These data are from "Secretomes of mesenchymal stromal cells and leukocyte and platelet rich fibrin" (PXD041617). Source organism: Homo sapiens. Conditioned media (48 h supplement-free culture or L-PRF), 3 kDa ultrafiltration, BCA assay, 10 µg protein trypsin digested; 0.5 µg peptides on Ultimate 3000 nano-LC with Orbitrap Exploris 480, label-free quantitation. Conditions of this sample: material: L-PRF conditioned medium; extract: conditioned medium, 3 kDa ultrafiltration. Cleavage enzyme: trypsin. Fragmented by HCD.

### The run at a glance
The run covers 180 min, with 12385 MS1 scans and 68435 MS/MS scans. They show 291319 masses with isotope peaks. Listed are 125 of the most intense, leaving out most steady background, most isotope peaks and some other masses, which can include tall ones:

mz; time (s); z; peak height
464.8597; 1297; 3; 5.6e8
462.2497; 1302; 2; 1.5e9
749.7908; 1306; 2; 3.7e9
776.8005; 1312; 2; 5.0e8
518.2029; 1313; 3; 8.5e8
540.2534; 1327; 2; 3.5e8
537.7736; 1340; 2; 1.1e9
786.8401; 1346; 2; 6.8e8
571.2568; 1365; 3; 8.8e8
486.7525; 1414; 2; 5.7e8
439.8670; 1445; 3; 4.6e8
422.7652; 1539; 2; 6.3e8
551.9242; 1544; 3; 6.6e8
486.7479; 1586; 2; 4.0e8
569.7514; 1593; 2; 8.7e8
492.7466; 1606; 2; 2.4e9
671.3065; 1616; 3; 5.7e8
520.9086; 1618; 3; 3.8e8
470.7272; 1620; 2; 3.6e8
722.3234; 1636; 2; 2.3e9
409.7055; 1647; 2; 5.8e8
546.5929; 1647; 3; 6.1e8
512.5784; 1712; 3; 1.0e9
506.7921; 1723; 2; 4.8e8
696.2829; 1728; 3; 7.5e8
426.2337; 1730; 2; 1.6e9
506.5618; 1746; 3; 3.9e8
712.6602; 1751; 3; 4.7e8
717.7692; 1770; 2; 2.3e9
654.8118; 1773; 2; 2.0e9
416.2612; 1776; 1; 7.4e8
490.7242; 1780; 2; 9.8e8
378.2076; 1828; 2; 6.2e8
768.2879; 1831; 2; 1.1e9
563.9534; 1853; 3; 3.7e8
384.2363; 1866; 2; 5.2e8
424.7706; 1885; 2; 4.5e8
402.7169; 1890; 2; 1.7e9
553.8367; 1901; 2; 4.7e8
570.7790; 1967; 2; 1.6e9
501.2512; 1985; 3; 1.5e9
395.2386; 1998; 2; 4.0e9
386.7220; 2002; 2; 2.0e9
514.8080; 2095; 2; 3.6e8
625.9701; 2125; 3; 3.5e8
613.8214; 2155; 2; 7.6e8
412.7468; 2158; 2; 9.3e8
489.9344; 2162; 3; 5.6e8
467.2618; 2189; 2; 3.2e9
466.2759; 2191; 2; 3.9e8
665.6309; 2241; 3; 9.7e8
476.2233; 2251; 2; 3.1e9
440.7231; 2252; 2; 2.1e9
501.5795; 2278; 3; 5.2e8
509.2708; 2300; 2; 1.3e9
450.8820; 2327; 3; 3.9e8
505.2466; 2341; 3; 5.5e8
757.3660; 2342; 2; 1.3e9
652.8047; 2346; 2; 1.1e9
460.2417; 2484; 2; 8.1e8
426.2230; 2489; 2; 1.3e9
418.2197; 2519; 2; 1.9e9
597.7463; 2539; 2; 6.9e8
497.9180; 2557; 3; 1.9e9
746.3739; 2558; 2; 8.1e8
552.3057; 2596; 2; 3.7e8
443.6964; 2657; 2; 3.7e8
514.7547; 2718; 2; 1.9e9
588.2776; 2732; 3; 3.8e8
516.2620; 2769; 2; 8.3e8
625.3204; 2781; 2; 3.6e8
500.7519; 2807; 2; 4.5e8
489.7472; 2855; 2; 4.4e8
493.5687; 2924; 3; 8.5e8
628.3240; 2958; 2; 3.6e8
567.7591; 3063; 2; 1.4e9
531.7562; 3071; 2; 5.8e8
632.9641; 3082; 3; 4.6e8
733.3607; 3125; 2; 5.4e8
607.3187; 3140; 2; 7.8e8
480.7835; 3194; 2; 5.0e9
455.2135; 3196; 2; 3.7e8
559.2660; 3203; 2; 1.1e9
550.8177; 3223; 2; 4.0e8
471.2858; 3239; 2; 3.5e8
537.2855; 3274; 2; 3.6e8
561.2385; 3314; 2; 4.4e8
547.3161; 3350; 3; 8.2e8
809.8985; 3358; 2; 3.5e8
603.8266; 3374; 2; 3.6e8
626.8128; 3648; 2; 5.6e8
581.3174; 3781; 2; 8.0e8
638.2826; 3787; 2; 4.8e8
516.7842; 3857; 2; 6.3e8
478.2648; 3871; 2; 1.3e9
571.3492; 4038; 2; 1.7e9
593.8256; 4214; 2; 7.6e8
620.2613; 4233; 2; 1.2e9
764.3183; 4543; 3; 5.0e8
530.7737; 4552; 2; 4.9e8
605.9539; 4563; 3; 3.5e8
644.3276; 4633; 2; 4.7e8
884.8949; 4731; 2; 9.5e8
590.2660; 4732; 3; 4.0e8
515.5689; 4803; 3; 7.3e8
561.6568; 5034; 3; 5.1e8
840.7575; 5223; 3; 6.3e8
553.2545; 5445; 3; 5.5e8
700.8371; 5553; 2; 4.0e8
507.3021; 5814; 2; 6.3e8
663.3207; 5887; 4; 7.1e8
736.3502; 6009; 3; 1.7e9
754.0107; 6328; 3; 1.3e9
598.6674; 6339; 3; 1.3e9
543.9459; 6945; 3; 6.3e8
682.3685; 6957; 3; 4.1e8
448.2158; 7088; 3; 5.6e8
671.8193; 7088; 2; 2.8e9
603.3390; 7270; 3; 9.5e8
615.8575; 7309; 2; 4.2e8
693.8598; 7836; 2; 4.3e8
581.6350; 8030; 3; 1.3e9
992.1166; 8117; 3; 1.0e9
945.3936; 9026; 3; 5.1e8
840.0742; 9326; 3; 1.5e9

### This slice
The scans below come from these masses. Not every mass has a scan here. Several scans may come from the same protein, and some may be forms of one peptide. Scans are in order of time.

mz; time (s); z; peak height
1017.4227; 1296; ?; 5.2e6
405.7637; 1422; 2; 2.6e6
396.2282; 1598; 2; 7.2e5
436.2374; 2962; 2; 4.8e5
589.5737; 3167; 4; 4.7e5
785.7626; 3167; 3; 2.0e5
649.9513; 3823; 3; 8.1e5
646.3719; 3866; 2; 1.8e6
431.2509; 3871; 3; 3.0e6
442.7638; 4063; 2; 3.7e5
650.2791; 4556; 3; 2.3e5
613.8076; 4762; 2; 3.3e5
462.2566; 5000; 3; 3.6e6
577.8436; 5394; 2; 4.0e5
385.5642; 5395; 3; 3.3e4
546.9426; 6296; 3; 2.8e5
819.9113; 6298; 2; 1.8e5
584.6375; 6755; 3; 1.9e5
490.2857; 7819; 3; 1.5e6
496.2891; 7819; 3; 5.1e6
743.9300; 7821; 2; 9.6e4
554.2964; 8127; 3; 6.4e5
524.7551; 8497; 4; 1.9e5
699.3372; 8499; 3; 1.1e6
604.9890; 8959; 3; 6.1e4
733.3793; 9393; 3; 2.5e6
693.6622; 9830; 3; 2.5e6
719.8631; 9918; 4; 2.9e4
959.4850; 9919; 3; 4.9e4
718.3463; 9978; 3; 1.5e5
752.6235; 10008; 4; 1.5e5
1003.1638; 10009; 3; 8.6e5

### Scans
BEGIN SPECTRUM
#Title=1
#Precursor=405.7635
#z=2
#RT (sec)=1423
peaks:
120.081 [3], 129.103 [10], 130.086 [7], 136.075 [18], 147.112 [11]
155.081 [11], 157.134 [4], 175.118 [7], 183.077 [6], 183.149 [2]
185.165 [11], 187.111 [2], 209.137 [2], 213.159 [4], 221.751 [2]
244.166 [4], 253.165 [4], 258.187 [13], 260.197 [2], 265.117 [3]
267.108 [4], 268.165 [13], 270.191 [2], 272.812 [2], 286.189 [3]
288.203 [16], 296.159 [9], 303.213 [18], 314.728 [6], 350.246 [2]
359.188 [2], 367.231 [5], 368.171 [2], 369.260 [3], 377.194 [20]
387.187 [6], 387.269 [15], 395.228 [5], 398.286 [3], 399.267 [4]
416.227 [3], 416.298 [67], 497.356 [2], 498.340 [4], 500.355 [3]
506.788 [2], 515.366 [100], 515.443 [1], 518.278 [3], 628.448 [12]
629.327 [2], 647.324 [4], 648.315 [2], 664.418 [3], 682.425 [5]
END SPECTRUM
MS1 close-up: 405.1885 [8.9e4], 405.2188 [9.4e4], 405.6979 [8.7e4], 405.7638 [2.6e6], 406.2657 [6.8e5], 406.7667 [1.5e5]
Possible sequences:
1) [Glu->pyro-Glu]-EAIVIRK | probable
Marked peaks: 129.103 is y1-H2O | 130.086 is y1-NH3 | 147.112 is y1 | 155.081 is a2 | 183.077 is b2 | 185.165 is internal-IV-CO | 213.159 is internal-IV | 258.187 is y4²⁺ | 268.165 is a3 | 270.191 is internal-IR | 286.189 is y2-NH3 | 296.159 is b3 | 303.213 is y2 | 314.728 is y5²⁺ | 350.246 is y6²⁺ | 367.231 is a4 | 369.260 is internal-VIR | 395.228 is b4 | 398.286 is y3-H2O | 399.267 is y3-NH3 | 416.298 is y3 | 497.356 is y4-H2O | 498.340 is y4-NH3 | 515.366 is y4 | 628.448 is y5 | 664.418 is b6

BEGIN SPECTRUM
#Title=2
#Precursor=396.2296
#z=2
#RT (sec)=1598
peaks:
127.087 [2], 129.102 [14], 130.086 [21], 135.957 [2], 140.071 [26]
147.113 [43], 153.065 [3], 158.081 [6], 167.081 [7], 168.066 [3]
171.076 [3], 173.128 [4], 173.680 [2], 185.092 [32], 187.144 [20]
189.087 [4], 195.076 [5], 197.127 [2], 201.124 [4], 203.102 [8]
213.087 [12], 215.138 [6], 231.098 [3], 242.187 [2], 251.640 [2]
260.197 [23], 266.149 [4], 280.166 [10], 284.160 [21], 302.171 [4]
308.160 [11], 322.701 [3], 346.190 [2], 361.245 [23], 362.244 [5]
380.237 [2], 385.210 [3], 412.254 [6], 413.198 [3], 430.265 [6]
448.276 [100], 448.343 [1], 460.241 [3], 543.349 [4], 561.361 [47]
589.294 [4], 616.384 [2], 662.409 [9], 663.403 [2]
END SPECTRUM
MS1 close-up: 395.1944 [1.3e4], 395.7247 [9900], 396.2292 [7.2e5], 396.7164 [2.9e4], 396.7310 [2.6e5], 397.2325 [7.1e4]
Possible sequences:
1) ETLSTIK | confident
Marked peaks: 129.102 is y1-H2O | 130.086 is y1-NH3 | 147.113 is y1 | 171.076 is internal-ST-H2O | 173.128 is internal-LS-CO | 187.144 is internal-TL-CO | 189.087 is internal-ST | 197.127 is internal-TL-H2O | 201.124 is internal-LS | 203.102 is a2 | 213.087 is b2-H2O | 215.138 is internal-TL | 231.098 is b2 | 242.187 is y2-H2O | 260.197 is y2 | 284.160 is internal-TLS-H2O | 302.171 is internal-TLS | 322.701 is y6-H2O²⁺ | 361.245 is y3 | 430.265 is y4-H2O | 448.276 is y4 | 543.349 is y5-H2O | 561.361 is y5 | 662.409 is y6

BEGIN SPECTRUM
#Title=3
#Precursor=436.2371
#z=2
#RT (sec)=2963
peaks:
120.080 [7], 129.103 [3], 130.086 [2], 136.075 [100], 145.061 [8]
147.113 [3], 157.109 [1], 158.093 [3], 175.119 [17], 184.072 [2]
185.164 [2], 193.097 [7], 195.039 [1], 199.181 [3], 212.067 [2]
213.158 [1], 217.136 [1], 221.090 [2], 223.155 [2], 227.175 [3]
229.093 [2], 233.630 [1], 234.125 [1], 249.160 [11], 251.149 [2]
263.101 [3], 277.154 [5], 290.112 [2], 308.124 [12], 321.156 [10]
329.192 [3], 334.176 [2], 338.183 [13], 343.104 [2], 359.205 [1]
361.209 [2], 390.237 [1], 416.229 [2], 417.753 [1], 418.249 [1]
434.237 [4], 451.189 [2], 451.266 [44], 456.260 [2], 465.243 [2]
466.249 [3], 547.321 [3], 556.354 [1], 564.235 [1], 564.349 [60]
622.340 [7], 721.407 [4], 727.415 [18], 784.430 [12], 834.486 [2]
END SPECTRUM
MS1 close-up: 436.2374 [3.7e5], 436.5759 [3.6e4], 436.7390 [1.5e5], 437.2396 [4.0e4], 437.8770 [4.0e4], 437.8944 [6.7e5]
Possible sequences:
1) SGYLLYR | confident
Marked peaks: 136.075 is Imm-Y | 145.061 is b2 | 157.109 is y1-H2O | 158.093 is y1-NH3 | 175.119 is y1 | 193.097 is internal-GY-CO | 199.181 is internal-LL-CO | 221.090 is internal-GY | 227.175 is internal-LL | 249.160 is internal-YL-CO | 277.154 is internal-YL | 290.112 is b3-H2O | 308.124 is b3 | 321.156 is y2-NH3 | 334.176 is internal-GYL | 338.183 is y2 | 390.237 is internal-YLL | 434.237 is y3-NH3 | 451.266 is y3 | 547.321 is y4-NH3 | 564.349 is y4 | 727.415 is y5 | 784.430 is y6

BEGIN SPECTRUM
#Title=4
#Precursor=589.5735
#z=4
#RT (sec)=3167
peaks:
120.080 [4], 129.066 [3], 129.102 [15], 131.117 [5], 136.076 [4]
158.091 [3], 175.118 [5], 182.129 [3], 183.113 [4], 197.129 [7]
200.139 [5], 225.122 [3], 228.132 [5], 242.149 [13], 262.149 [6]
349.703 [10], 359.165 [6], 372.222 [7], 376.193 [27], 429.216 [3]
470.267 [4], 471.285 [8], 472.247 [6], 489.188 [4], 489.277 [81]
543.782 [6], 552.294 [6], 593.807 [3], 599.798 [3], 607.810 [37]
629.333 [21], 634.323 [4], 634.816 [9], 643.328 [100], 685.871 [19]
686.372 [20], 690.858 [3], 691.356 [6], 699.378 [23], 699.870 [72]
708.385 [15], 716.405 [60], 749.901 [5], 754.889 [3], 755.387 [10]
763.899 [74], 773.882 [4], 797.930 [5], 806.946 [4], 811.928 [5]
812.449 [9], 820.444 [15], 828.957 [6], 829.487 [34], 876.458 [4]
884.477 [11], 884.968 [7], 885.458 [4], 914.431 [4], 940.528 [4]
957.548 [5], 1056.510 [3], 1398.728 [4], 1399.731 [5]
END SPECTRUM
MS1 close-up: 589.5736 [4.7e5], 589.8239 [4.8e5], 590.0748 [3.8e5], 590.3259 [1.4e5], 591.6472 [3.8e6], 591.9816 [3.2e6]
Possible sequences:
1) KGSVVTNERDQALQLQVLNSR | confident
Marked peaks: 158.091 is y1-NH3 | 175.118 is y1 | 200.139 is internal-QV-CO | 228.132 is internal-QV | 242.149 is internal-LQ | 262.149 is y2 | 349.703 is y6-H2O²⁺ | 359.165 is y3-NH3 | 372.222 is b4 | 376.193 is y3 | 429.216 is b12³⁺ | 470.267 is y8-H2O²⁺ | 471.285 is b5 | 472.247 is y4-NH3 | 489.277 is y4 | 543.782 is b10²⁺ | 607.810 is b11²⁺ | 634.323 is b12-H2O²⁺ | 634.816 is b12-NH3²⁺ | 643.328 is b12²⁺ | 686.372 is b7 | 690.858 is b13-H2O²⁺ | 691.356 is b13-NH3²⁺ | 699.378 is y6-NH3 | 699.870 is b13²⁺ | 716.405 is y6 | 754.889 is b14-H2O²⁺ | 755.387 is b14-NH3²⁺ | 763.899 is b14²⁺ | 811.928 is b15-NH3²⁺ | 812.449 is y7-NH3 | 820.444 is b15²⁺ | 829.487 is y7 | 884.477 is b16²⁺ | 940.528 is y8-NH3 | 957.548 is y8 | 1398.728 is b13 | 1399.731 is b13 13C

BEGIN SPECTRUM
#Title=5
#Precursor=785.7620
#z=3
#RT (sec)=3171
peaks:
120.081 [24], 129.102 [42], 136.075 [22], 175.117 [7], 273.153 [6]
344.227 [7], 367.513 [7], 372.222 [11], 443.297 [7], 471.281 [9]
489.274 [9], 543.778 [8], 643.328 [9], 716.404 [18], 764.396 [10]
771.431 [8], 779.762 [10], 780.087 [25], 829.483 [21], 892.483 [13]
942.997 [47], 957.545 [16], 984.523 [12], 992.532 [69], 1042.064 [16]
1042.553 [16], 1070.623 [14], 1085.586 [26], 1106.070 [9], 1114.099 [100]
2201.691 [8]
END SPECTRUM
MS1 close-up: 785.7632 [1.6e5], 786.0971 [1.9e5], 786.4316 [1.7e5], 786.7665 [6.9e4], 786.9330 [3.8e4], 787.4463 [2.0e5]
Same neutral mass as scan 4, at another charge and at about the same time. The peaks in common include scan 4's b4, b10²⁺, b12²⁺, y1, y4, y6, y7 and y8.
Possible sequences:
1) KGSVVTNERDQALQLQVLNSR | confident
Marked peaks: 175.117 is y1 | 273.153 is b3 | 344.227 is a4 | 372.222 is b4 | 489.274 is y4 | 543.778 is b10²⁺ | 643.328 is b12²⁺ | 716.404 is y6 | 779.762 is precursor-H2O³⁺ | 780.087 is precursor-NH3³⁺ | 829.483 is y7 | 892.483 is y15²⁺ | 942.997 is y16²⁺ | 957.545 is y8 | 992.532 is y17²⁺ | 1042.064 is y18²⁺ | 1070.623 is y9 | 1085.586 is y19²⁺ | 1114.099 is y20²⁺

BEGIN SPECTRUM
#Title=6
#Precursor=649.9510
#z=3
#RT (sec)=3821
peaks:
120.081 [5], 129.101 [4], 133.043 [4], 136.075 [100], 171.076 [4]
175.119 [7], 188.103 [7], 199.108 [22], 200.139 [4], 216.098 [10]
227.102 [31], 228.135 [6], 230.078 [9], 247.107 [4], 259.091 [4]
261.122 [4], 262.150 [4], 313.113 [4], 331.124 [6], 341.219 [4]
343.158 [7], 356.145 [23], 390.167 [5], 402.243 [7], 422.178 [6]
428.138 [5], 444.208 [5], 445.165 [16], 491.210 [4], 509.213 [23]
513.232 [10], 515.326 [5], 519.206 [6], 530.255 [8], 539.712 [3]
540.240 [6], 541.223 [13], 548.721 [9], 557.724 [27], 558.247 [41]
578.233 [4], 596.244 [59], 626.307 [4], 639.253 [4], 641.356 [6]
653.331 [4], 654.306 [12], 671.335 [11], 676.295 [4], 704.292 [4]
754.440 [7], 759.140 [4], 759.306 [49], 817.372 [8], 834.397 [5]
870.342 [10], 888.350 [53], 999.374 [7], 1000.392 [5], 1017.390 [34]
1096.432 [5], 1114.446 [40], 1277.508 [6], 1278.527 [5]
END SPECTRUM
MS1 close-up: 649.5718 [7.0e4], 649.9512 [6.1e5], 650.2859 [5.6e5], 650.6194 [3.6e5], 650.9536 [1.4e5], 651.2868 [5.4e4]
Possible sequences:
1) NTDNIIYPEEYSSC[Carbamidomethyl]SR | confident
Marked peaks: 133.043 is Imm-C(cam) | 136.075 is Imm-Y | 175.119 is y1 | 188.103 is a2 | 199.108 is internal-PE-CO | 200.139 is internal-NI-CO | 216.098 is b2 | 227.102 is internal-PE | 228.135 is internal-NI | 230.078 is internal-DN | 259.091 is internal-EE | 261.122 is internal-YP | 262.150 is y2 | 313.113 is b3-H2O | 331.124 is b3 | 341.219 is internal-NII | 343.158 is internal-DNI | 356.145 is internal-PEE | 390.167 is internal-YPE | 422.178 is y3 | 428.138 is b4-NH3 | 444.208 is internal-TDNI | 445.165 is b4 | 509.213 is y4 | 519.206 is internal-YPEE | 530.255 is a5 | 540.240 is b5-H2O | 541.223 is b5-NH3 | 548.721 is y9-H2O²⁺ | 557.724 is y9²⁺ | 558.247 is b5 | 578.233 is y5-H2O | 596.244 is y5 | 639.253 is y10²⁺ | 654.306 is b6-NH3 | 671.335 is b6 | 759.306 is y6 | 817.372 is b7-NH3 | 834.397 is b7 | 870.342 is y7-H2O | 888.350 is y7 | 999.374 is y8-H2O | 1017.390 is y8 | 1096.432 is y9-H2O | 1114.446 is y9 | 1277.508 is y10

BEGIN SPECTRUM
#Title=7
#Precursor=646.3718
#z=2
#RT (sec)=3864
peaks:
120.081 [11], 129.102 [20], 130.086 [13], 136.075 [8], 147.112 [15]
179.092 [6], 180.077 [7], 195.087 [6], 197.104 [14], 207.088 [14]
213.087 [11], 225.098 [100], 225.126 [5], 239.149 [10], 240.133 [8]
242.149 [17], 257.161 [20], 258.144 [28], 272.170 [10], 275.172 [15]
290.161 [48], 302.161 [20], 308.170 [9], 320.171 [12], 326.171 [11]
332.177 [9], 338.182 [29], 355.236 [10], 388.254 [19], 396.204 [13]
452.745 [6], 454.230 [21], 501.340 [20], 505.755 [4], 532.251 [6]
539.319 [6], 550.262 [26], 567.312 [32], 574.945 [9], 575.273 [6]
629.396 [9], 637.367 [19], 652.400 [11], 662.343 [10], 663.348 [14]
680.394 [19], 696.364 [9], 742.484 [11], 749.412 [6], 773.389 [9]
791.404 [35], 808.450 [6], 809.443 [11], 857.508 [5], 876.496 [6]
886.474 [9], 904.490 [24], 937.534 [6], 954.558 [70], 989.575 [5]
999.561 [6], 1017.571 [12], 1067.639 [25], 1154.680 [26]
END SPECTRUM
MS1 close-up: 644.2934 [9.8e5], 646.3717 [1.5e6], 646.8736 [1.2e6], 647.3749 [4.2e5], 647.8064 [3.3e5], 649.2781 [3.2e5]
Possible sequences:
1) HSLPDIQLLQK | confident
Marked peaks: 129.102 is y1-H2O | 130.086 is y1-NH3 | 147.112 is y1 | 197.104 is a2 | 207.088 is b2-H2O | 213.087 is internal-PD | 225.098 is b2 | 242.149 is internal-IQ | 257.161 is y2-H2O | 258.144 is y2-NH3 | 275.172 is y2 | 320.171 is b3-H2O | 326.171 is internal-LPD | 332.177 is b6²⁺ | 338.182 is b3 | 355.236 is internal-IQL | 388.254 is y3 | 396.204 is b7²⁺ | 452.745 is b8²⁺ | 454.230 is internal-PDIQ | 501.340 is y4 | 532.251 is b5-H2O | 550.262 is b5 | 567.312 is internal-PDIQL | 629.396 is y5 | 637.367 is precursor-H2O²⁺ | 663.348 is b6 | 680.394 is internal-PDIQLL | 742.484 is y6 | 773.389 is b7-H2O | 791.404 is b7 | 857.508 is y7 | 876.496 is a8 | 886.474 is b8-H2O | 904.490 is b8 | 937.534 is y8-NH3 | 954.558 is y8 | 989.575 is a9 | 999.561 is b9-H2O | 1017.571 is b9 | 1067.639 is y9 | 1154.680 is y10

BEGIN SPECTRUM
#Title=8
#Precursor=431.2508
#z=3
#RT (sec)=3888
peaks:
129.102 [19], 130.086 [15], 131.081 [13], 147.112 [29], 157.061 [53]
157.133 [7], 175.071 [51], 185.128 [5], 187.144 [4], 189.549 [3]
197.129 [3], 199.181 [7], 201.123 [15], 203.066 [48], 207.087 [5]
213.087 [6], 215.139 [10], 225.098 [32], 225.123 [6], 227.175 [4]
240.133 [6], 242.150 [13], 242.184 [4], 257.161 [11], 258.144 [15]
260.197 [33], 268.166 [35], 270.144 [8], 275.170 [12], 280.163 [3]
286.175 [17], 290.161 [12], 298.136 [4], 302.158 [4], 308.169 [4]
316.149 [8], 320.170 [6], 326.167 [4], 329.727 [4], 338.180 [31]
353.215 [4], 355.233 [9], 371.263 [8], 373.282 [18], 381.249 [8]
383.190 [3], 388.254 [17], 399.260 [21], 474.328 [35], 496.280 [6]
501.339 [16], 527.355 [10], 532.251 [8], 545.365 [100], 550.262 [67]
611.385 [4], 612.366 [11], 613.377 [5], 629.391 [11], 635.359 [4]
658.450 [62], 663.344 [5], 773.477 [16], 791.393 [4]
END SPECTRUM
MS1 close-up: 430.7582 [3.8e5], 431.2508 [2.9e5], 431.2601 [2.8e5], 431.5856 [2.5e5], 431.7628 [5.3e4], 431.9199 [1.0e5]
Same neutral mass as scan 7, at another charge and at about the same time. The peaks in common include scan 7's b5, b6, b7, y1, y2, y3, y4 and y5.
Possible sequences:
1) HSLPDIQLLQK | confident
Marked peaks: 129.102 is y1-H2O | 130.086 is y1-NH3 | 147.112 is y1 | 207.087 is b2-H2O | 225.098 is b2 | 257.161 is y2-H2O | 258.144 is y2-NH3 | 275.170 is y2 | 320.170 is b3-H2O | 326.167 is internal-LPD | 338.180 is b3 | 355.233 is internal-IQL | 388.254 is y3 | 501.339 is y4 | 532.251 is b5-H2O | 550.262 is b5 | 612.366 is y5-NH3 | 629.391 is y5 | 663.344 is b6 | 791.393 is b7
Apparently also in the isolation window: SDIATLLK/2 at m/z 430.76, with 203.066 is b2 | 260.197 is y2 | 316.149 is b3 | 373.282 is y3 | 474.328 is y4 | 545.365 is y5 | 658.450 is y6 | 773.477 is y7

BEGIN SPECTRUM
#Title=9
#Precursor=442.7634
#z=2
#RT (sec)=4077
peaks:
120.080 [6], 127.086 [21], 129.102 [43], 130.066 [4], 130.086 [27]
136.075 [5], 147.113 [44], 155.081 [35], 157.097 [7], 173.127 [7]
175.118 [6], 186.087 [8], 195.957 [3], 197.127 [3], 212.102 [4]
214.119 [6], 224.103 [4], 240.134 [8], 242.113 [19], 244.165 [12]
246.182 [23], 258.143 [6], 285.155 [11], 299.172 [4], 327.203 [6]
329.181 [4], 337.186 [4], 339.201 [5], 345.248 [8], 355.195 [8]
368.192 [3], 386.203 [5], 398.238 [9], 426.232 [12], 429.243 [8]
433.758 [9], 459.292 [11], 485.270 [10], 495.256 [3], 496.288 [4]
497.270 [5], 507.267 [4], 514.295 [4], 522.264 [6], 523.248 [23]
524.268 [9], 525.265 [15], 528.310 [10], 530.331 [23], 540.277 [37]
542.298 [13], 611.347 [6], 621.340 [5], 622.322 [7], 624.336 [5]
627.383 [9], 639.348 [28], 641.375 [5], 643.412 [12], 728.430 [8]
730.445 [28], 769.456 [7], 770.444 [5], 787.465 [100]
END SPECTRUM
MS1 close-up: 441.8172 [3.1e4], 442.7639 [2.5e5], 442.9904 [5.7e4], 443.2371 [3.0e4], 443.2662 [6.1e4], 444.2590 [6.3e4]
Possible sequences:
1) PGSLANVVK | confident
Marked peaks: 127.086 is a2 | 129.102 is y1-H2O | 130.086 is y1-NH3 | 147.113 is y1 | 155.081 is b2 | 186.087 is internal-AN | 214.119 is a3 | 224.103 is b3-H2O | 240.134 is internal-GSL-H2O | 242.113 is b3 | 246.182 is y2 | 258.143 is internal-GSL | 285.155 is internal-ANV | 299.172 is internal-LAN | 327.203 is a4 | 329.181 is internal-GSLA | 337.186 is b4-H2O | 345.248 is y3 | 355.195 is b4 | 386.203 is internal-SLAN | 398.238 is a5 | 426.232 is b5 | 433.758 is precursor-H2O²⁺ | 459.292 is y4 | 522.264 is b6-H2O | 523.248 is b6-NH3 | 530.331 is y5 | 540.277 is b6 | 611.347 is a7 | 621.340 is b7-H2O | 622.322 is b7-NH3 | 639.348 is b7 | 643.412 is y6 | 730.445 is y7 | 769.456 is y8-H2O | 770.444 is y8-NH3 | 787.465 is y8

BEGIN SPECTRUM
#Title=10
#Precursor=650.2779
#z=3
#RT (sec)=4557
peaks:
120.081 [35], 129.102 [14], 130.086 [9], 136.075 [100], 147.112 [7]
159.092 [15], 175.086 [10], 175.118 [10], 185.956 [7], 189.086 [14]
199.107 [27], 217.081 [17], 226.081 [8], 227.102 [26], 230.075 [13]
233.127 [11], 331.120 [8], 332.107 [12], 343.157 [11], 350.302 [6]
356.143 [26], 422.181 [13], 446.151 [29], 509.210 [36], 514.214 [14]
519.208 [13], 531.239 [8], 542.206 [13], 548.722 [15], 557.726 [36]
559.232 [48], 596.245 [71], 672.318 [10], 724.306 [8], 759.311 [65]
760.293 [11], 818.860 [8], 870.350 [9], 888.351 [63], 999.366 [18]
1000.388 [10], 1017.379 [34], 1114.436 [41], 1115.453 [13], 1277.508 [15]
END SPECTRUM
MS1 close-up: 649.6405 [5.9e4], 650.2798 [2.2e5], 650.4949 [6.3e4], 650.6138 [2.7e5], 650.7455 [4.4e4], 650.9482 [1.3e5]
Against scan 6, this peptide measures about 0.98 Da heavier. Recurring here: scan 6's y4, y5, y6, y7, y8, y9, y9²⁺ and y10. Shifted by that mass: scan 6's b2 to 217.081, b3 to 332.107, b4 to 446.151, b5 to 559.232, b6 to 672.318.
Possible sequences:
1) N[Deamidated]TDNIIYPEEYSSC[Carbamidomethyl]SR | probable
Marked peaks: 136.075 is Imm-Y | 175.118 is y1 | 189.086 is a2 | 199.107 is internal-PE-CO | 217.081 is b2 | 227.102 is internal-PE | 230.075 is internal-DN | 332.107 is b3 | 343.157 is internal-DNI | 356.143 is internal-PEE | 422.181 is y3 | 446.151 is b4 | 509.210 is y4 | 519.208 is internal-YPEE | 531.239 is a5 | 542.206 is b5-NH3 | 548.722 is y9-H2O²⁺ | 557.726 is y9²⁺ | 559.232 is b5 | 596.245 is y5 | 672.318 is b6 | 759.311 is y6 | 870.350 is y7-H2O | 888.351 is y7 | 999.366 is y8-H2O | 1017.379 is y8 | 1114.436 is y9 | 1277.508 is y10

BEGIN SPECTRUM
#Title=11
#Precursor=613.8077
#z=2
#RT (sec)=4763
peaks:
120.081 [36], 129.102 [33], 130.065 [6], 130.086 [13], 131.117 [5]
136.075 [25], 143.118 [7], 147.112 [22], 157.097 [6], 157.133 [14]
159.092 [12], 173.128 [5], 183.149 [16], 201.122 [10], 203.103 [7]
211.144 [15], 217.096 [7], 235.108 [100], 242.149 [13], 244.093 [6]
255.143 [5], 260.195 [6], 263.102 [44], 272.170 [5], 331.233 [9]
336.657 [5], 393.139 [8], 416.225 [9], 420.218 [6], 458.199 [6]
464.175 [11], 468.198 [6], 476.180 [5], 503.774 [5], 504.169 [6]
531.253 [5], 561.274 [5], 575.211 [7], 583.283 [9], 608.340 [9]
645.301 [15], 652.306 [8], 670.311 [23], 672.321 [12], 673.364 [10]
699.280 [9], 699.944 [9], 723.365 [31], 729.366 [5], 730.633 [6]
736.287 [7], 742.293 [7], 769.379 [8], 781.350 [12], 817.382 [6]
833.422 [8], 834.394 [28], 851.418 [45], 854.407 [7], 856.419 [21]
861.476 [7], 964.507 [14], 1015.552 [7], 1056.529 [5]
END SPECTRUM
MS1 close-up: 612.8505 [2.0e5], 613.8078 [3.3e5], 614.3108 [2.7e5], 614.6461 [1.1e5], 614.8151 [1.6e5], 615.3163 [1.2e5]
Possible sequences:
1) DFIQDNYALK | confident
Marked peaks: 120.081 is Imm-F | 129.102 is y1-H2O | 130.086 is y1-NH3 | 136.075 is Imm-Y | 147.112 is y1 | 235.108 is a2 | 242.149 is internal-IQ | 244.093 is internal-QD | 260.195 is y2 | 263.102 is b2 | 331.233 is y3 | 393.139 is internal-DNY | 464.175 is internal-DNYA | 608.340 is y5 | 723.365 is y6 | 833.422 is y7-H2O | 834.394 is y7-NH3 | 851.418 is y7 | 964.507 is y8

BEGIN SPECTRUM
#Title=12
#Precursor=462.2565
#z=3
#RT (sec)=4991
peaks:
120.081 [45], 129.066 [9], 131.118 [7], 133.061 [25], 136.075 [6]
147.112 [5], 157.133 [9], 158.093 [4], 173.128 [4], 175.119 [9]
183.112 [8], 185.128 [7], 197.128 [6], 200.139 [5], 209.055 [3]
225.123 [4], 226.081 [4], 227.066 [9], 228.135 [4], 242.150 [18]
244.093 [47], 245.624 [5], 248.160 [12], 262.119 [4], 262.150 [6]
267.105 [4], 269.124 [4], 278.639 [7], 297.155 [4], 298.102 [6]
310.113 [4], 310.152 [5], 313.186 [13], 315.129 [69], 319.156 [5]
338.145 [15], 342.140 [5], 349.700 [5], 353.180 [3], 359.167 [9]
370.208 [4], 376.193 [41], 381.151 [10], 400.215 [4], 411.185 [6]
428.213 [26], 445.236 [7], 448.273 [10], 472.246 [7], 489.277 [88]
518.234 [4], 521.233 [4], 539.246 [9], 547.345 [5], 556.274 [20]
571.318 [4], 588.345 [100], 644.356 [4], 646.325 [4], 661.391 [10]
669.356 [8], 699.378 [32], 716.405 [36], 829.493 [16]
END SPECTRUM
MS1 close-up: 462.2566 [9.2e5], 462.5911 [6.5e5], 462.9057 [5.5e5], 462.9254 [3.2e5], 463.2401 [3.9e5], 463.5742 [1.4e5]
Compared with scan 5, the neutral mass is about 970.52 Da lighter. Shared peaks include that scan's y1, y4, y6 and y7.
Possible sequences:
1) DQALQLQVLNSR | confident
Marked peaks: 157.133 is internal-AL-CO | 158.093 is y1-NH3 | 175.119 is y1 | 185.128 is internal-AL | 200.139 is internal-QV-CO | 226.081 is b2-H2O | 227.066 is b2-NH3 | 228.135 is internal-QV | 242.150 is internal-LQ | 244.093 is b2 | 262.150 is y2 | 298.102 is b3-NH3 | 313.186 is internal-QAL | 315.129 is b3 | 349.700 is y6-H2O²⁺ | 359.167 is y3-NH3 | 370.208 is internal-QLQ | 376.193 is y3 | 400.215 is a4 | 411.185 is b4-NH3 | 428.213 is b4 | 472.246 is y4-NH3 | 489.277 is y4 | 539.246 is b5-NH3 | 556.274 is b5 | 571.318 is y5-NH3 | 588.345 is y5 | 669.356 is b6 | 699.378 is y6-NH3 | 716.405 is y6 | 829.493 is y7

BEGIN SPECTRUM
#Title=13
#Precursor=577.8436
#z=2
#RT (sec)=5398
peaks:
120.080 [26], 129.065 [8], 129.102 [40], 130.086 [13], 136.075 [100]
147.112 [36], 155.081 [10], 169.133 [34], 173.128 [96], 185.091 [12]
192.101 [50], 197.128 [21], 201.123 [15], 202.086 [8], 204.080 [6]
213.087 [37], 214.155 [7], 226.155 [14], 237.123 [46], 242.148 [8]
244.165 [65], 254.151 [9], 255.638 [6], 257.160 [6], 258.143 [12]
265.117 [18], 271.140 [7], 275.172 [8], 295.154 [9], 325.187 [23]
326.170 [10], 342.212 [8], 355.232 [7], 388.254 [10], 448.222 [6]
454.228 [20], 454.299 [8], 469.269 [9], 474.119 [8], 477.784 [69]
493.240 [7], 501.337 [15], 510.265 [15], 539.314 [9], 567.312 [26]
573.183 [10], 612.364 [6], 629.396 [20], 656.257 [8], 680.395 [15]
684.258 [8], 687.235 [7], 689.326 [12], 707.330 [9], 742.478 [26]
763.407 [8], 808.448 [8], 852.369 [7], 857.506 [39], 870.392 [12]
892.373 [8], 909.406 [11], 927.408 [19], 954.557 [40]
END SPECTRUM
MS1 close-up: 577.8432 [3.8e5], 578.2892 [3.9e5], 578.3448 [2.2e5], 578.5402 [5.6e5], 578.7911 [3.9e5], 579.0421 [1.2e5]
Relative to scan 7, the neutral mass is about 137.06 Da lighter. Shared peaks include that scan's y1, y2, y3, y4, y5, y6, y7 and y8. Shifted by that mass: scan 7's b3 to 201.123 (b2 here).
Possible sequences:
1) SLPDIQLLQK | confident
Marked peaks: 129.102 is y1-H2O | 130.086 is y1-NH3 | 147.112 is y1 | 173.128 is a2 | 201.123 is b2 | 257.160 is y2-H2O | 258.143 is y2-NH3 | 275.172 is y2 | 326.170 is internal-LPD | 355.232 is internal-IQL | 388.254 is y3 | 454.228 is internal-PDIQ | 469.269 is y8-NH3²⁺ | 477.784 is y8²⁺ | 501.337 is y4 | 567.312 is internal-PDIQL | 612.364 is y5-NH3 | 629.396 is y5 | 680.395 is internal-PDIQLL | 742.478 is y6 | 857.506 is y7 | 954.557 is y8

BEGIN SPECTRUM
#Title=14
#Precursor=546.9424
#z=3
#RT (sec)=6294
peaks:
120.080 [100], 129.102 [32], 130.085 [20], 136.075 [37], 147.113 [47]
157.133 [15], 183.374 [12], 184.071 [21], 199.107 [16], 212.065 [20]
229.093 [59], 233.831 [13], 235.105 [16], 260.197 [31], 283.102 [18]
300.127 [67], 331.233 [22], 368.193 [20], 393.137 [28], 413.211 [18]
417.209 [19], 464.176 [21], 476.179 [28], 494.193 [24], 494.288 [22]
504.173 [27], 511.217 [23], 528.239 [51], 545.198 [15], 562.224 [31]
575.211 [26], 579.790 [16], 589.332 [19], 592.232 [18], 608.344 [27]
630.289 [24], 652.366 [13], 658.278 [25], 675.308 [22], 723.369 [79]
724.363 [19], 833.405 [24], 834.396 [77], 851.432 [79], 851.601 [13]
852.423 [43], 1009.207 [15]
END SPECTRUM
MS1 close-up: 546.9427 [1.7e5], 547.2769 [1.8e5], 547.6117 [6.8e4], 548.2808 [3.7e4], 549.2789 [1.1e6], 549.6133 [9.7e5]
Relative to scan 11, this peptide measures about 412.20 Da heavier. Recurring here: scan 11's y1, y2, y3, y5, y6 and y7. Shifted by that mass: scan 11's b2 to 675.308 (b6 here).
Possible sequences:
1) NNAIDFIQDNYALK | confident
Marked peaks: 120.080 is Imm-F | 129.102 is y1-H2O | 130.085 is y1-NH3 | 136.075 is Imm-Y | 147.113 is y1 | 212.065 is b2-NH3 | 229.093 is b2 | 235.105 is internal-YA | 260.197 is y2 | 283.102 is b3-NH3 | 300.127 is b3 | 331.233 is y3 | 393.137 is internal-DNY | 413.211 is b4 | 417.209 is y7-H2O²⁺ | 464.176 is internal-DNYA | 494.288 is y4 | 511.217 is b5-NH3 | 528.239 is b5 | 608.344 is y5 | 658.278 is b6-NH3 | 675.308 is b6 | 723.369 is y6 | 833.405 is y7-H2O | 834.396 is y7-NH3 | 851.432 is y7

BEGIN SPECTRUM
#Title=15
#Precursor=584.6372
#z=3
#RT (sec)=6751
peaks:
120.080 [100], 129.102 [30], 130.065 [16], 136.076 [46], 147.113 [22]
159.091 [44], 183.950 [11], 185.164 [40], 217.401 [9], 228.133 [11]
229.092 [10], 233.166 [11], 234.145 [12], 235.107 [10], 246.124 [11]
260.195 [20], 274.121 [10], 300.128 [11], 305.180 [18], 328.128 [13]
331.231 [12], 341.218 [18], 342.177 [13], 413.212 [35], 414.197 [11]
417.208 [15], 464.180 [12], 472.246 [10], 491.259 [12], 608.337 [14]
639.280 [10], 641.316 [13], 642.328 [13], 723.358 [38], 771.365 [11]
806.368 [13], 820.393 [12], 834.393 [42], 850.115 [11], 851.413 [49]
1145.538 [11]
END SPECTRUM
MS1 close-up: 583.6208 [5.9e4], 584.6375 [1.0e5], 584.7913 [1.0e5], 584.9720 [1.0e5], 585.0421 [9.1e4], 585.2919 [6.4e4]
Relative to scan 14, the neutral mass is about 113.08 Da heavier. Shared peaks include that scan's y1, y2, y3, y5, y6 and y7. Moved by the same mass: scan 14's b2 to 342.177 (b3 here), b3 to 413.212 (b4 here), b5 to 641.316 (b6 here).
Possible sequences:
1) INNAIDFIQDNYALK | confident
Marked peaks: 120.080 is Imm-F | 129.102 is y1-H2O | 136.076 is Imm-Y | 147.113 is y1 | 228.133 is b2 | 229.092 is internal-NN | 235.107 is internal-YA | 260.195 is y2 | 300.128 is internal-NNA | 331.231 is y3 | 342.177 is b3 | 413.212 is b4 | 414.197 is internal-NAID | 417.208 is y7-H2O²⁺ | 608.337 is y5 | 641.316 is b6 | 723.358 is y6 | 771.365 is b7-NH3 | 834.393 is y7-NH3 | 851.413 is y7

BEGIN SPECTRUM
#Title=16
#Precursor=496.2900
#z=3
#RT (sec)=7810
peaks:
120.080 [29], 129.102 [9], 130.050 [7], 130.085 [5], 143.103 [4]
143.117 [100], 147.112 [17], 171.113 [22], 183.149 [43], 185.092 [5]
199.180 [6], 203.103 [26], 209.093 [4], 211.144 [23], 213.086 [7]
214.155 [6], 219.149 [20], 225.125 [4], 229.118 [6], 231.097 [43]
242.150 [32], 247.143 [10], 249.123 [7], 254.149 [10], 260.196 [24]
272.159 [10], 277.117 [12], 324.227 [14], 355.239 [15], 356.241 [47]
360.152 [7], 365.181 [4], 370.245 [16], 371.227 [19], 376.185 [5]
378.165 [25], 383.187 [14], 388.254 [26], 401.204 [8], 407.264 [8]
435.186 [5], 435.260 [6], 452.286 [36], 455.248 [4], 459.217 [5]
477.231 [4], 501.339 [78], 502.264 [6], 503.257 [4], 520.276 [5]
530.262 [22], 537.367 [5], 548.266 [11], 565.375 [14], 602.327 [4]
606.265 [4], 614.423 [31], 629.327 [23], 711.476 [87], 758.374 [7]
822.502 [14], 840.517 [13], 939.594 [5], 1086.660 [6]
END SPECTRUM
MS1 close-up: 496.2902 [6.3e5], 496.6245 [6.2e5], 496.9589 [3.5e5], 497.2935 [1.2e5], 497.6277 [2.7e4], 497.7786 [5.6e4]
Possible sequences:
1) GLTEFVEPIIQIK | confident
Marked peaks: 120.080 is Imm-F | 129.102 is y1-H2O | 130.085 is y1-NH3 | 143.117 is a2 | 147.112 is y1 | 171.113 is b2 | 183.149 is internal-PI-CO | 203.103 is internal-TE-CO | 211.144 is internal-PI | 213.086 is internal-TE-H2O | 214.155 is internal-IQ-CO | 219.149 is internal-FV-CO | 229.118 is internal-VE | 231.097 is internal-TE | 242.150 is internal-IQ | 247.143 is internal-FV | 249.123 is internal-EF-CO | 254.149 is b3-H2O | 260.196 is y2 | 272.159 is b3 | 277.117 is internal-EF | 324.227 is internal-PII | 356.241 is y6²⁺ | 360.152 is internal-TEF-H2O | 370.245 is y3-H2O | 371.227 is y3-NH3 | 376.185 is internal-EFV | 378.165 is internal-TEF | 383.187 is b4-H2O | 388.254 is y3 | 401.204 is b4 | 452.286 is internal-PIIQ | 477.231 is internal-TEFV | 501.339 is y4 | 520.276 is a5 | 530.262 is b5-H2O | 548.266 is b5 | 614.423 is y5 | 629.327 is b6-H2O | 711.476 is y6 | 758.374 is b7-H2O | 822.502 is y7-H2O | 840.517 is y7 | 939.594 is y8 | 1086.660 is y9

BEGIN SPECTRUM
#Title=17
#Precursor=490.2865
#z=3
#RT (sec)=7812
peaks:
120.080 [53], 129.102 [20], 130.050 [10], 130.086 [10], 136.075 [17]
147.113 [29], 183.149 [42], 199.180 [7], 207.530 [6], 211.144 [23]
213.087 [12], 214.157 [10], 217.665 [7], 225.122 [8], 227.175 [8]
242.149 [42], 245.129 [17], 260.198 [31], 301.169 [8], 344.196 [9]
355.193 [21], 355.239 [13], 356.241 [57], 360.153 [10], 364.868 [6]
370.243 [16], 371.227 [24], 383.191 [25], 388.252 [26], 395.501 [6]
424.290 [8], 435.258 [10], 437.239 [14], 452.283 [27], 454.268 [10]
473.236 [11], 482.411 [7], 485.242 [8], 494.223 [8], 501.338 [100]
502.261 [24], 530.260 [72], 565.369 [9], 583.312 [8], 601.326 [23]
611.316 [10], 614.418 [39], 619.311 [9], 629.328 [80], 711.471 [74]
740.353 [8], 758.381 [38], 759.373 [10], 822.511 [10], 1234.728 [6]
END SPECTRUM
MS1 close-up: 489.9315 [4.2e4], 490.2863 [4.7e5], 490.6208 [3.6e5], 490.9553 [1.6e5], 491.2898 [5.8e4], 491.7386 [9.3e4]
Compared with scan 16, this peptide measures about 18.01 Da lighter. The peaks in common include that scan's y1, y2, y3, y4, y5, y6 and y6²⁺. Shifted by that mass: that scan's b4 to 383.191, b5 to 530.260.
Possible sequences:
1) GLT[Dehydrated]EFVEPIIQIK | possible
2) GLTE[Dehydrated]FVEPIIQIK | unlikely
Marked peaks for the first candidate: 120.080 is Imm-F | 129.102 is y1-H2O | 130.086 is y1-NH3 | 147.113 is y1 | 183.149 is internal-PI-CO | 199.180 is internal-II-CO | 211.144 is internal-PI | 213.087 is internal-T[Dehydrated]E | 227.175 is internal-II | 242.149 is internal-IQ | 260.198 is y2 | 356.241 is y6²⁺ | 360.153 is internal-T[Dehydrated]EF | 370.243 is y3-H2O | 371.227 is y3-NH3 | 383.191 is b4 | 388.252 is y3 | 452.283 is internal-PIIQ | 473.236 is internal-LT[Dehydrated]EF | 501.338 is y4 | 530.260 is b5 | 565.369 is internal-PIIQI | 611.316 is b6-H2O | 614.418 is y5 | 629.328 is b6 | 711.471 is y6 | 740.353 is b7-H2O | 758.381 is b7 | 822.511 is y7-H2O

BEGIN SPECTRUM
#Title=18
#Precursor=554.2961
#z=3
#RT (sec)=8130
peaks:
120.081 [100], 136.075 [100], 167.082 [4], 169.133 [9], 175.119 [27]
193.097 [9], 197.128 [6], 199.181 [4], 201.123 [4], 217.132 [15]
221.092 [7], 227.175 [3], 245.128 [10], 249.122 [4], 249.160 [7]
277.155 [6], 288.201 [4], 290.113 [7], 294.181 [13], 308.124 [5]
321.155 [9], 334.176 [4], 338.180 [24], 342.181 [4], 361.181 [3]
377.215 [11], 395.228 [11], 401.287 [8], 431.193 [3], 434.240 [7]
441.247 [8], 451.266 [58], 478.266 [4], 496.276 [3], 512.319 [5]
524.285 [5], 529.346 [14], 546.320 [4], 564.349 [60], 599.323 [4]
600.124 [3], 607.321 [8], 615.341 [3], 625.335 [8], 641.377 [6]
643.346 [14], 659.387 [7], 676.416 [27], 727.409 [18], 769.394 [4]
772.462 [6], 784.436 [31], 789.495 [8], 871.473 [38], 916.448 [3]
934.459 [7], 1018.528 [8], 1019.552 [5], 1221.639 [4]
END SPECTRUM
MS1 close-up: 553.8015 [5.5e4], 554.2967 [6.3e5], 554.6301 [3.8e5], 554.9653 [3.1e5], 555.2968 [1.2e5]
Compared with scan 3, the neutral mass is about 789.41 Da heavier. Shared peaks include that scan's y1, y2, y3, y4, y5 and y6. Shifted by that mass: that scan's b2 to 934.459 (b9 here).
Possible sequences:
1) FPPVTTFSGYLLYR | confident
Marked peaks: 120.081 is Imm-F | 136.075 is Imm-Y | 169.133 is internal-PV-CO | 175.119 is y1 | 193.097 is internal-GY-CO | 197.128 is internal-PV | 199.181 is internal-LL-CO | 201.123 is internal-VT | 217.132 is a2 | 221.092 is internal-GY | 227.175 is internal-LL | 245.128 is b2 | 249.122 is internal-TF | 249.160 is internal-YL-CO | 277.155 is internal-YL | 290.113 is internal-SGY-H2O | 294.181 is internal-PPV | 308.124 is internal-SGY | 321.155 is y2-NH3 | 334.176 is internal-GYL | 338.180 is y2 | 342.181 is b3 | 395.228 is internal-PPVT | 434.240 is y3-NH3 | 441.247 is b4 | 451.266 is y3 | 496.276 is internal-PPVTT | 524.285 is b5-H2O | 564.349 is y4 | 625.335 is b6-H2O | 643.346 is b6 | 727.409 is y5 | 784.436 is y6 | 871.473 is y7 | 916.448 is b9-H2O | 934.459 is b9 | 1018.528 is y8

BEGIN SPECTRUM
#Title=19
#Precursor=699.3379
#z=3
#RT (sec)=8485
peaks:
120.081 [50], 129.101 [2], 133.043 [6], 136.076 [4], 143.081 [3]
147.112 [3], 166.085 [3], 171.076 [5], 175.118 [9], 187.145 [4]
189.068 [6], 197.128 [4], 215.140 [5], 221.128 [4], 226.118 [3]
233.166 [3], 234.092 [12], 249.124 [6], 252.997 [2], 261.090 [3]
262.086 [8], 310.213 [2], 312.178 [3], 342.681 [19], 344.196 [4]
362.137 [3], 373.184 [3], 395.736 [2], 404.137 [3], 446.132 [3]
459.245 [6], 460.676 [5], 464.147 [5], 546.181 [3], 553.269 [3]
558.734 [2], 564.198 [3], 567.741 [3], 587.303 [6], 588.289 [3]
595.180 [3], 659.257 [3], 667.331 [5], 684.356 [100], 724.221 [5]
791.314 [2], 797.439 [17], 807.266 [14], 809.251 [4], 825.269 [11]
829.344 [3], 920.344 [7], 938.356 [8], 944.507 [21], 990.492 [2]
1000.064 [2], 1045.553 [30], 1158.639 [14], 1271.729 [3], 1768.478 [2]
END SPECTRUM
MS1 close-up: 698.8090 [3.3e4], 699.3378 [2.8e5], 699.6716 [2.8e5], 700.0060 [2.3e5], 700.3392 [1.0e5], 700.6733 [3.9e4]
Possible sequences:
1) C[Carbamidomethyl]TSDMETILTFIPQFHR | confident
Marked peaks: 120.081 is Imm-F | 133.043 is a1 | 175.118 is y1 | 187.145 is internal-TI-CO | 197.128 is internal-TI-H2O | 215.140 is internal-TI | 221.128 is internal-TF-CO | 226.118 is internal-PQ | 234.092 is a2 | 249.124 is internal-TF | 261.090 is internal-ME | 262.086 is b2 | 312.178 is y2 | 342.681 is y5²⁺ | 362.137 is internal-MET | 373.184 is internal-PQF | 446.132 is b4-H2O | 459.245 is y3 | 464.147 is b4 | 587.303 is y4 | 595.180 is b5 | 667.331 is y5-NH3 | 684.356 is y5 | 724.221 is b6 | 797.439 is y6 | 807.266 is b7-H2O | 825.269 is b7 | 920.344 is b8-H2O | 938.356 is b8 | 944.507 is y7 | 1045.553 is y8 | 1158.639 is y9 | 1271.729 is y10

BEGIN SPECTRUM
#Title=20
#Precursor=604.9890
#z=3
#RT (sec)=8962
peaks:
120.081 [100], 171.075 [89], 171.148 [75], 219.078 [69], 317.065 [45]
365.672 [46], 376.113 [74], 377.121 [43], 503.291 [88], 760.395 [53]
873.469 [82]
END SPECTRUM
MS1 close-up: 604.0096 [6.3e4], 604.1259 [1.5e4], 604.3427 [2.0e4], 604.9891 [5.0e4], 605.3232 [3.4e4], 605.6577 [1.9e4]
Possible sequences:
1) DMEILQPLLEQGASLR | probable
Marked peaks: 219.078 is a2 | 376.113 is b3 | 503.291 is y5 | 760.395 is y7 | 873.469 is y8

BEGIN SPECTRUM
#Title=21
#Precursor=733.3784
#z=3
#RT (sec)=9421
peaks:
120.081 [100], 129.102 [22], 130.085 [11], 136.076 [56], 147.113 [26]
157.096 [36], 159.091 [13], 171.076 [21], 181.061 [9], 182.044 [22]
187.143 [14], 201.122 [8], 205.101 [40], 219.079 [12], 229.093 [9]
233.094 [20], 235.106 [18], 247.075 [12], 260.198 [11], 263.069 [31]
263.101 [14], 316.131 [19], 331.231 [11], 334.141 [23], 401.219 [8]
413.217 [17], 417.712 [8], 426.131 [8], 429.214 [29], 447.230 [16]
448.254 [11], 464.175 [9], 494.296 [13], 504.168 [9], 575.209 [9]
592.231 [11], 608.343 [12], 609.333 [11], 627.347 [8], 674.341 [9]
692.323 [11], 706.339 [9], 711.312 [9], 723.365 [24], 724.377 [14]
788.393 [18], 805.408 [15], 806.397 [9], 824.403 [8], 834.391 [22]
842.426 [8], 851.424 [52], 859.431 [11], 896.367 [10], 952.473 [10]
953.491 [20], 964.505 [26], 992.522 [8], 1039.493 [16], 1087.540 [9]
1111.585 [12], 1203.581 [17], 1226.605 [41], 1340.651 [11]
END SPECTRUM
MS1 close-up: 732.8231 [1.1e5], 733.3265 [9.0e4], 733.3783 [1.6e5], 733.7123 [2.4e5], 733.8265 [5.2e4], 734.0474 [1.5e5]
Compared with scan 15, this peptide measures about 446.22 Da heavier. The peaks in common include scan 15's y1, y2, y3, y5, y6 and y7. Shifted by that mass: that scan's b2 to 674.341 (b6 here), b3 to 788.393 (b7 here), b4 to 859.431 (b8 here), b6 to 1087.540 (b10 here).
Possible sequences:
1) TMTIINNAIDFIQDNYALK | confident
Marked peaks: 120.081 is Imm-F | 129.102 is y1-H2O | 130.085 is y1-NH3 | 136.076 is Imm-Y | 147.113 is y1 | 205.101 is a2 | 229.093 is internal-NN | 233.094 is b2 | 235.106 is internal-YA | 260.198 is y2 | 263.101 is internal-DF | 316.131 is b3-H2O | 331.231 is y3 | 334.141 is b3 | 429.214 is b4-H2O | 447.230 is b4 | 464.175 is internal-DNYA | 494.296 is y4 | 608.343 is y5 | 674.341 is b6 | 706.339 is y6-NH3 | 723.365 is y6 | 788.393 is b7 | 834.391 is y7-NH3 | 851.424 is y7 | 859.431 is b8 | 964.505 is y8 | 1087.540 is b10 | 1111.585 is y9 | 1226.605 is y10
Apparently also in the isolation window: DM[Oxidation]YSFLEDMGLK/2 at m/z 732.82, with 263.069 is b2 | 426.131 is b3 | 448.254 is y4 | 692.323 is y6 | 805.408 is y7 | 952.473 is y8

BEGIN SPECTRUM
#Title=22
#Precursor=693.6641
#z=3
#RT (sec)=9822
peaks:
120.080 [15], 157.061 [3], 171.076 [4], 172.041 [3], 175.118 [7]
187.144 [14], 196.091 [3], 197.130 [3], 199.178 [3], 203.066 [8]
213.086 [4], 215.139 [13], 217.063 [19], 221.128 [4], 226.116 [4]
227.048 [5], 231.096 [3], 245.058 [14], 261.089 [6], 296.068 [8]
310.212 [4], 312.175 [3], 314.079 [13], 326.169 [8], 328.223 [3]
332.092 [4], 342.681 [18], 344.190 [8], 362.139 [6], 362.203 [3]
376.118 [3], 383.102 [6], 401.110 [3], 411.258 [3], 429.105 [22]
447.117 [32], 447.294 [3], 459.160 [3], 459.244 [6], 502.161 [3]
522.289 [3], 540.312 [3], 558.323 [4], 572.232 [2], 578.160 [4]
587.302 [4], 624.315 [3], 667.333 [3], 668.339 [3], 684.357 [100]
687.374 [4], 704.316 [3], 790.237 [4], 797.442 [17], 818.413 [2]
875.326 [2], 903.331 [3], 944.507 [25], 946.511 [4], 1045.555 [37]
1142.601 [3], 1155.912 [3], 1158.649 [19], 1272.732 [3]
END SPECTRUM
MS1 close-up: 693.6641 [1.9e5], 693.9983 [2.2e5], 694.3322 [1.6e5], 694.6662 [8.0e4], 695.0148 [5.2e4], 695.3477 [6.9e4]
Relative to scan 19, this peptide measures about 17.02 Da lighter. Shared peaks include scan 19's y3, y4, y5, y5²⁺, y6, y7, y8 and y9. Moved by the same mass: scan 19's b2 to 245.058, b4 to 447.117, b5 to 578.160.
Possible sequences:
1) C[Pyro-carbamidomethyl]TSDMETILTFIPQFHR | likely
Marked peaks: 120.080 is Imm-F | 175.118 is y1 | 187.144 is internal-TI-CO | 203.066 is internal-SD | 213.086 is internal-ET-H2O | 215.139 is internal-TI | 217.063 is a2 | 226.116 is internal-PQ | 227.048 is b2-H2O | 231.096 is internal-ET | 245.058 is b2 | 261.089 is internal-ME | 310.212 is internal-TIL-H2O | 312.175 is y2 | 314.079 is b3-H2O | 328.223 is internal-TIL | 332.092 is b3 | 342.681 is y5²⁺ | 362.139 is internal-MET | 362.203 is internal-LTF | 376.118 is internal-DME | 429.105 is b4-H2O | 447.117 is b4 | 459.244 is y3 | 578.160 is b5 | 587.302 is y4 | 667.333 is y5-NH3 | 684.357 is y5 | 790.237 is b7-H2O | 797.442 is y6 | 903.331 is b8-H2O | 944.507 is y7 | 1045.555 is y8 | 1158.649 is y9

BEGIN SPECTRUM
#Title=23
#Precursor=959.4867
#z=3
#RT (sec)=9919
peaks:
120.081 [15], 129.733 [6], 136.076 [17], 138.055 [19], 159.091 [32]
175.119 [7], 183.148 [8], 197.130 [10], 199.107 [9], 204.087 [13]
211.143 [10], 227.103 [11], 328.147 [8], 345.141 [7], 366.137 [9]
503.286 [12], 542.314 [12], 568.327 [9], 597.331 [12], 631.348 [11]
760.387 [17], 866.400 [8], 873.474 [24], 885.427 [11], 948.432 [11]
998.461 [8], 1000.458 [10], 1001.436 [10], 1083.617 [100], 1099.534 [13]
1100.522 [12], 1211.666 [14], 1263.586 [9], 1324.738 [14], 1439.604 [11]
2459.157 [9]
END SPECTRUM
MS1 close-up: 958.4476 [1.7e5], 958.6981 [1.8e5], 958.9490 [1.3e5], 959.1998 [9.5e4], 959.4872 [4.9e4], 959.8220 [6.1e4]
Relative to scan 20, the neutral mass is about 1063.49 Da heavier. The peaks in common include that scan's y5, y7 and y8. Shifted by that mass: that scan's b3 to 1439.604 (b12 here).
Possible sequences:
1) SEQLNDLTYDMEILQPLLEQGASLR | probable
Marked peaks: 136.076 is Imm-Y | 175.119 is y1 | 183.148 is internal-PL-CO | 211.143 is internal-PL | 345.141 is b3 | 503.286 is y5 | 542.314 is y10²⁺ | 597.331 is y11-H2O²⁺ | 631.348 is y6 | 760.387 is y7 | 873.474 is y8 | 1083.617 is y10 | 1211.666 is y11 | 1324.738 is y12 | 1439.604 is b12

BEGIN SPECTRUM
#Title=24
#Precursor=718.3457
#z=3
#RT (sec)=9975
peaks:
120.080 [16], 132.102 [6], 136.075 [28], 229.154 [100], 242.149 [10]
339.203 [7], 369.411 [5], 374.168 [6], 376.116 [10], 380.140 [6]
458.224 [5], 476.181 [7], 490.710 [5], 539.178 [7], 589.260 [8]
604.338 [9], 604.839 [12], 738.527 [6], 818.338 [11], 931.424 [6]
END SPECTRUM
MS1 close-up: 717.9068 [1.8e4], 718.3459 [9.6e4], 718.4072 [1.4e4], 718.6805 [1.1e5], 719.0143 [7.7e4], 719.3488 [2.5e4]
Possible sequences:
1) MSEQLNDLTYDMEILQPL | probable
Marked peaks: 132.102 is y1 | 136.075 is Imm-Y | 229.154 is y2 | 242.149 is internal-QL | 339.203 is y3-H2O | 376.116 is internal-DME | 458.224 is internal-SEQL | 476.181 is b4 | 539.178 is internal-YDME | 589.260 is b5 | 818.338 is b7 | 931.424 is b8

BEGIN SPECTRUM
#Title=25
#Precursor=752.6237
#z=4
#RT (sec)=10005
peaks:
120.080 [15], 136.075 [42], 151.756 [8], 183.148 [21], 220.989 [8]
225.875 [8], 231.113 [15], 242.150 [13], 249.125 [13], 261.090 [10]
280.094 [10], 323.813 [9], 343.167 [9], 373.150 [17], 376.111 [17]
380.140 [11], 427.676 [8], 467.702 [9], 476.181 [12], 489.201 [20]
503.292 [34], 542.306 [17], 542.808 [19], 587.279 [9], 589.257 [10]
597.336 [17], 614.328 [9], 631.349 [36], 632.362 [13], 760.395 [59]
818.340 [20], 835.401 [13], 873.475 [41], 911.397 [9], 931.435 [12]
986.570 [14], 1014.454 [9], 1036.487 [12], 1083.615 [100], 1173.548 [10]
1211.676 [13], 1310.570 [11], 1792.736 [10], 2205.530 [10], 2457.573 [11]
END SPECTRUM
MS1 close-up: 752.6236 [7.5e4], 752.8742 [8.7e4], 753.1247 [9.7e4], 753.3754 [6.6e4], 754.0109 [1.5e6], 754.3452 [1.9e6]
Against scan 23, this peptide measures about 131.03 Da heavier. The peaks in common include that scan's y5, y6, y7, y8, y10, y10²⁺ and y11.
Possible sequences:
1) MSEQLNDLTYDMEILQPLLEQGASLR | probable
Marked peaks: 136.075 is Imm-Y | 242.150 is internal-QL | 261.090 is internal-ME | 476.181 is b4 | 489.201 is internal-DMEI | 503.292 is y5 | 542.306 is y10²⁺ | 542.808 is y10²⁺ 13C | 589.257 is b5 | 597.336 is y11-H2O²⁺ | 614.328 is y6-NH3 | 631.349 is y6 | 760.395 is y7 | 818.340 is b7 | 873.475 is y8 | 931.435 is b8 | 986.570 is y9 | 1014.454 is b9-H2O | 1083.615 is y10 | 1211.676 is y11 | 1310.570 is b11

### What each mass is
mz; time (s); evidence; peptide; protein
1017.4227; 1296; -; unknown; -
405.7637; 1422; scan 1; [Glu->pyro-Glu]-EAIVIRK; MMRN1
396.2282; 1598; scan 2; ETLSTIK; MMRN1
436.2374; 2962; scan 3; SGYLLYR; MMRN1
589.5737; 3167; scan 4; KGSVVTNERDQALQLQVLNSR; MMRN1
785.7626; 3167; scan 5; KGSVVTNERDQALQLQVLNSR; MMRN1
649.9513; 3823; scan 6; NTDNIIYPEEYSSC[Carbamidomethyl]SR; MMRN1
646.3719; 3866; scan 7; HSLPDIQLLQK; MMRN1
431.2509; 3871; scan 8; HSLPDIQLLQK; MMRN1
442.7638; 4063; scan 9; PGSLANVVK; MMRN1
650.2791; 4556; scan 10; N[Deamidated]TDNIIYPEEYSSC[Carbamidomethyl]SR; MMRN1
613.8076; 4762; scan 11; DFIQDNYALK; MMRN1
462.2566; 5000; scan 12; DQALQLQVLNSR; MMRN1
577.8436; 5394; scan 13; SLPDIQLLQK; MMRN1
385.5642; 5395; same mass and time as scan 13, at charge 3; SLPDIQLLQK; MMRN1
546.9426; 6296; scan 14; NNAIDFIQDNYALK; MMRN1
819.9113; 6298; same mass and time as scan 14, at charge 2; NNAIDFIQDNYALK; MMRN1
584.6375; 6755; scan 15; INNAIDFIQDNYALK; MMRN1
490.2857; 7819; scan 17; GLT[Dehydrated]EFVEPIIQIK (uncertain); MMRN1, if the peptide is right
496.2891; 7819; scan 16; GLTEFVEPIIQIK; MMRN1
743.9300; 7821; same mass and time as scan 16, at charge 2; GLTEFVEPIIQIK; MMRN1
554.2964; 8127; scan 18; FPPVTTFSGYLLYR; MMRN1
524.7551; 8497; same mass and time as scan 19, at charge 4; C[Carbamidomethyl]TSDMETILTFIPQFHR; MMRN1
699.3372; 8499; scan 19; C[Carbamidomethyl]TSDMETILTFIPQFHR; MMRN1
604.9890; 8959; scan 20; DMEILQPLLEQGASLR; MMRN1
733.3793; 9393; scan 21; TMTIINNAIDFIQDNYALK; MMRN1
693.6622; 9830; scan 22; C[Pyro-carbamidomethyl]TSDMETILTFIPQFHR (uncertain); MMRN1, if the peptide is right
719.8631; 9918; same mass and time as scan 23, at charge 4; SEQLNDLTYDMEILQPLLEQGASLR; MMRN1
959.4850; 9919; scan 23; SEQLNDLTYDMEILQPLLEQGASLR; MMRN1
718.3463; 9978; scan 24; MSEQLNDLTYDMEILQPL; MMRN1
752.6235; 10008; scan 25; MSEQLNDLTYDMEILQPLLEQGASLR; MMRN1
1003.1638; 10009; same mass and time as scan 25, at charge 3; MSEQLNDLTYDMEILQPLLEQGASLR; MMRN1

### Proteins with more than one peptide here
- Scans 1, 2, 3, 4, 5, 6, 7, 8, 9, 10, 11, 12, 13, 14, 15, 16, 18, 19, 20, 21, 23, 24 and 25: 20 peptides of Multimerin-1 (MMRN1, Q13201). These scans cover residues 635-660, 670-676, 731-756, 765-781, 882-902, 951-974, 991-999, 1032-1047 and 1214-1227 of its 1228 residues. Scans 17 and 22 may belong here too.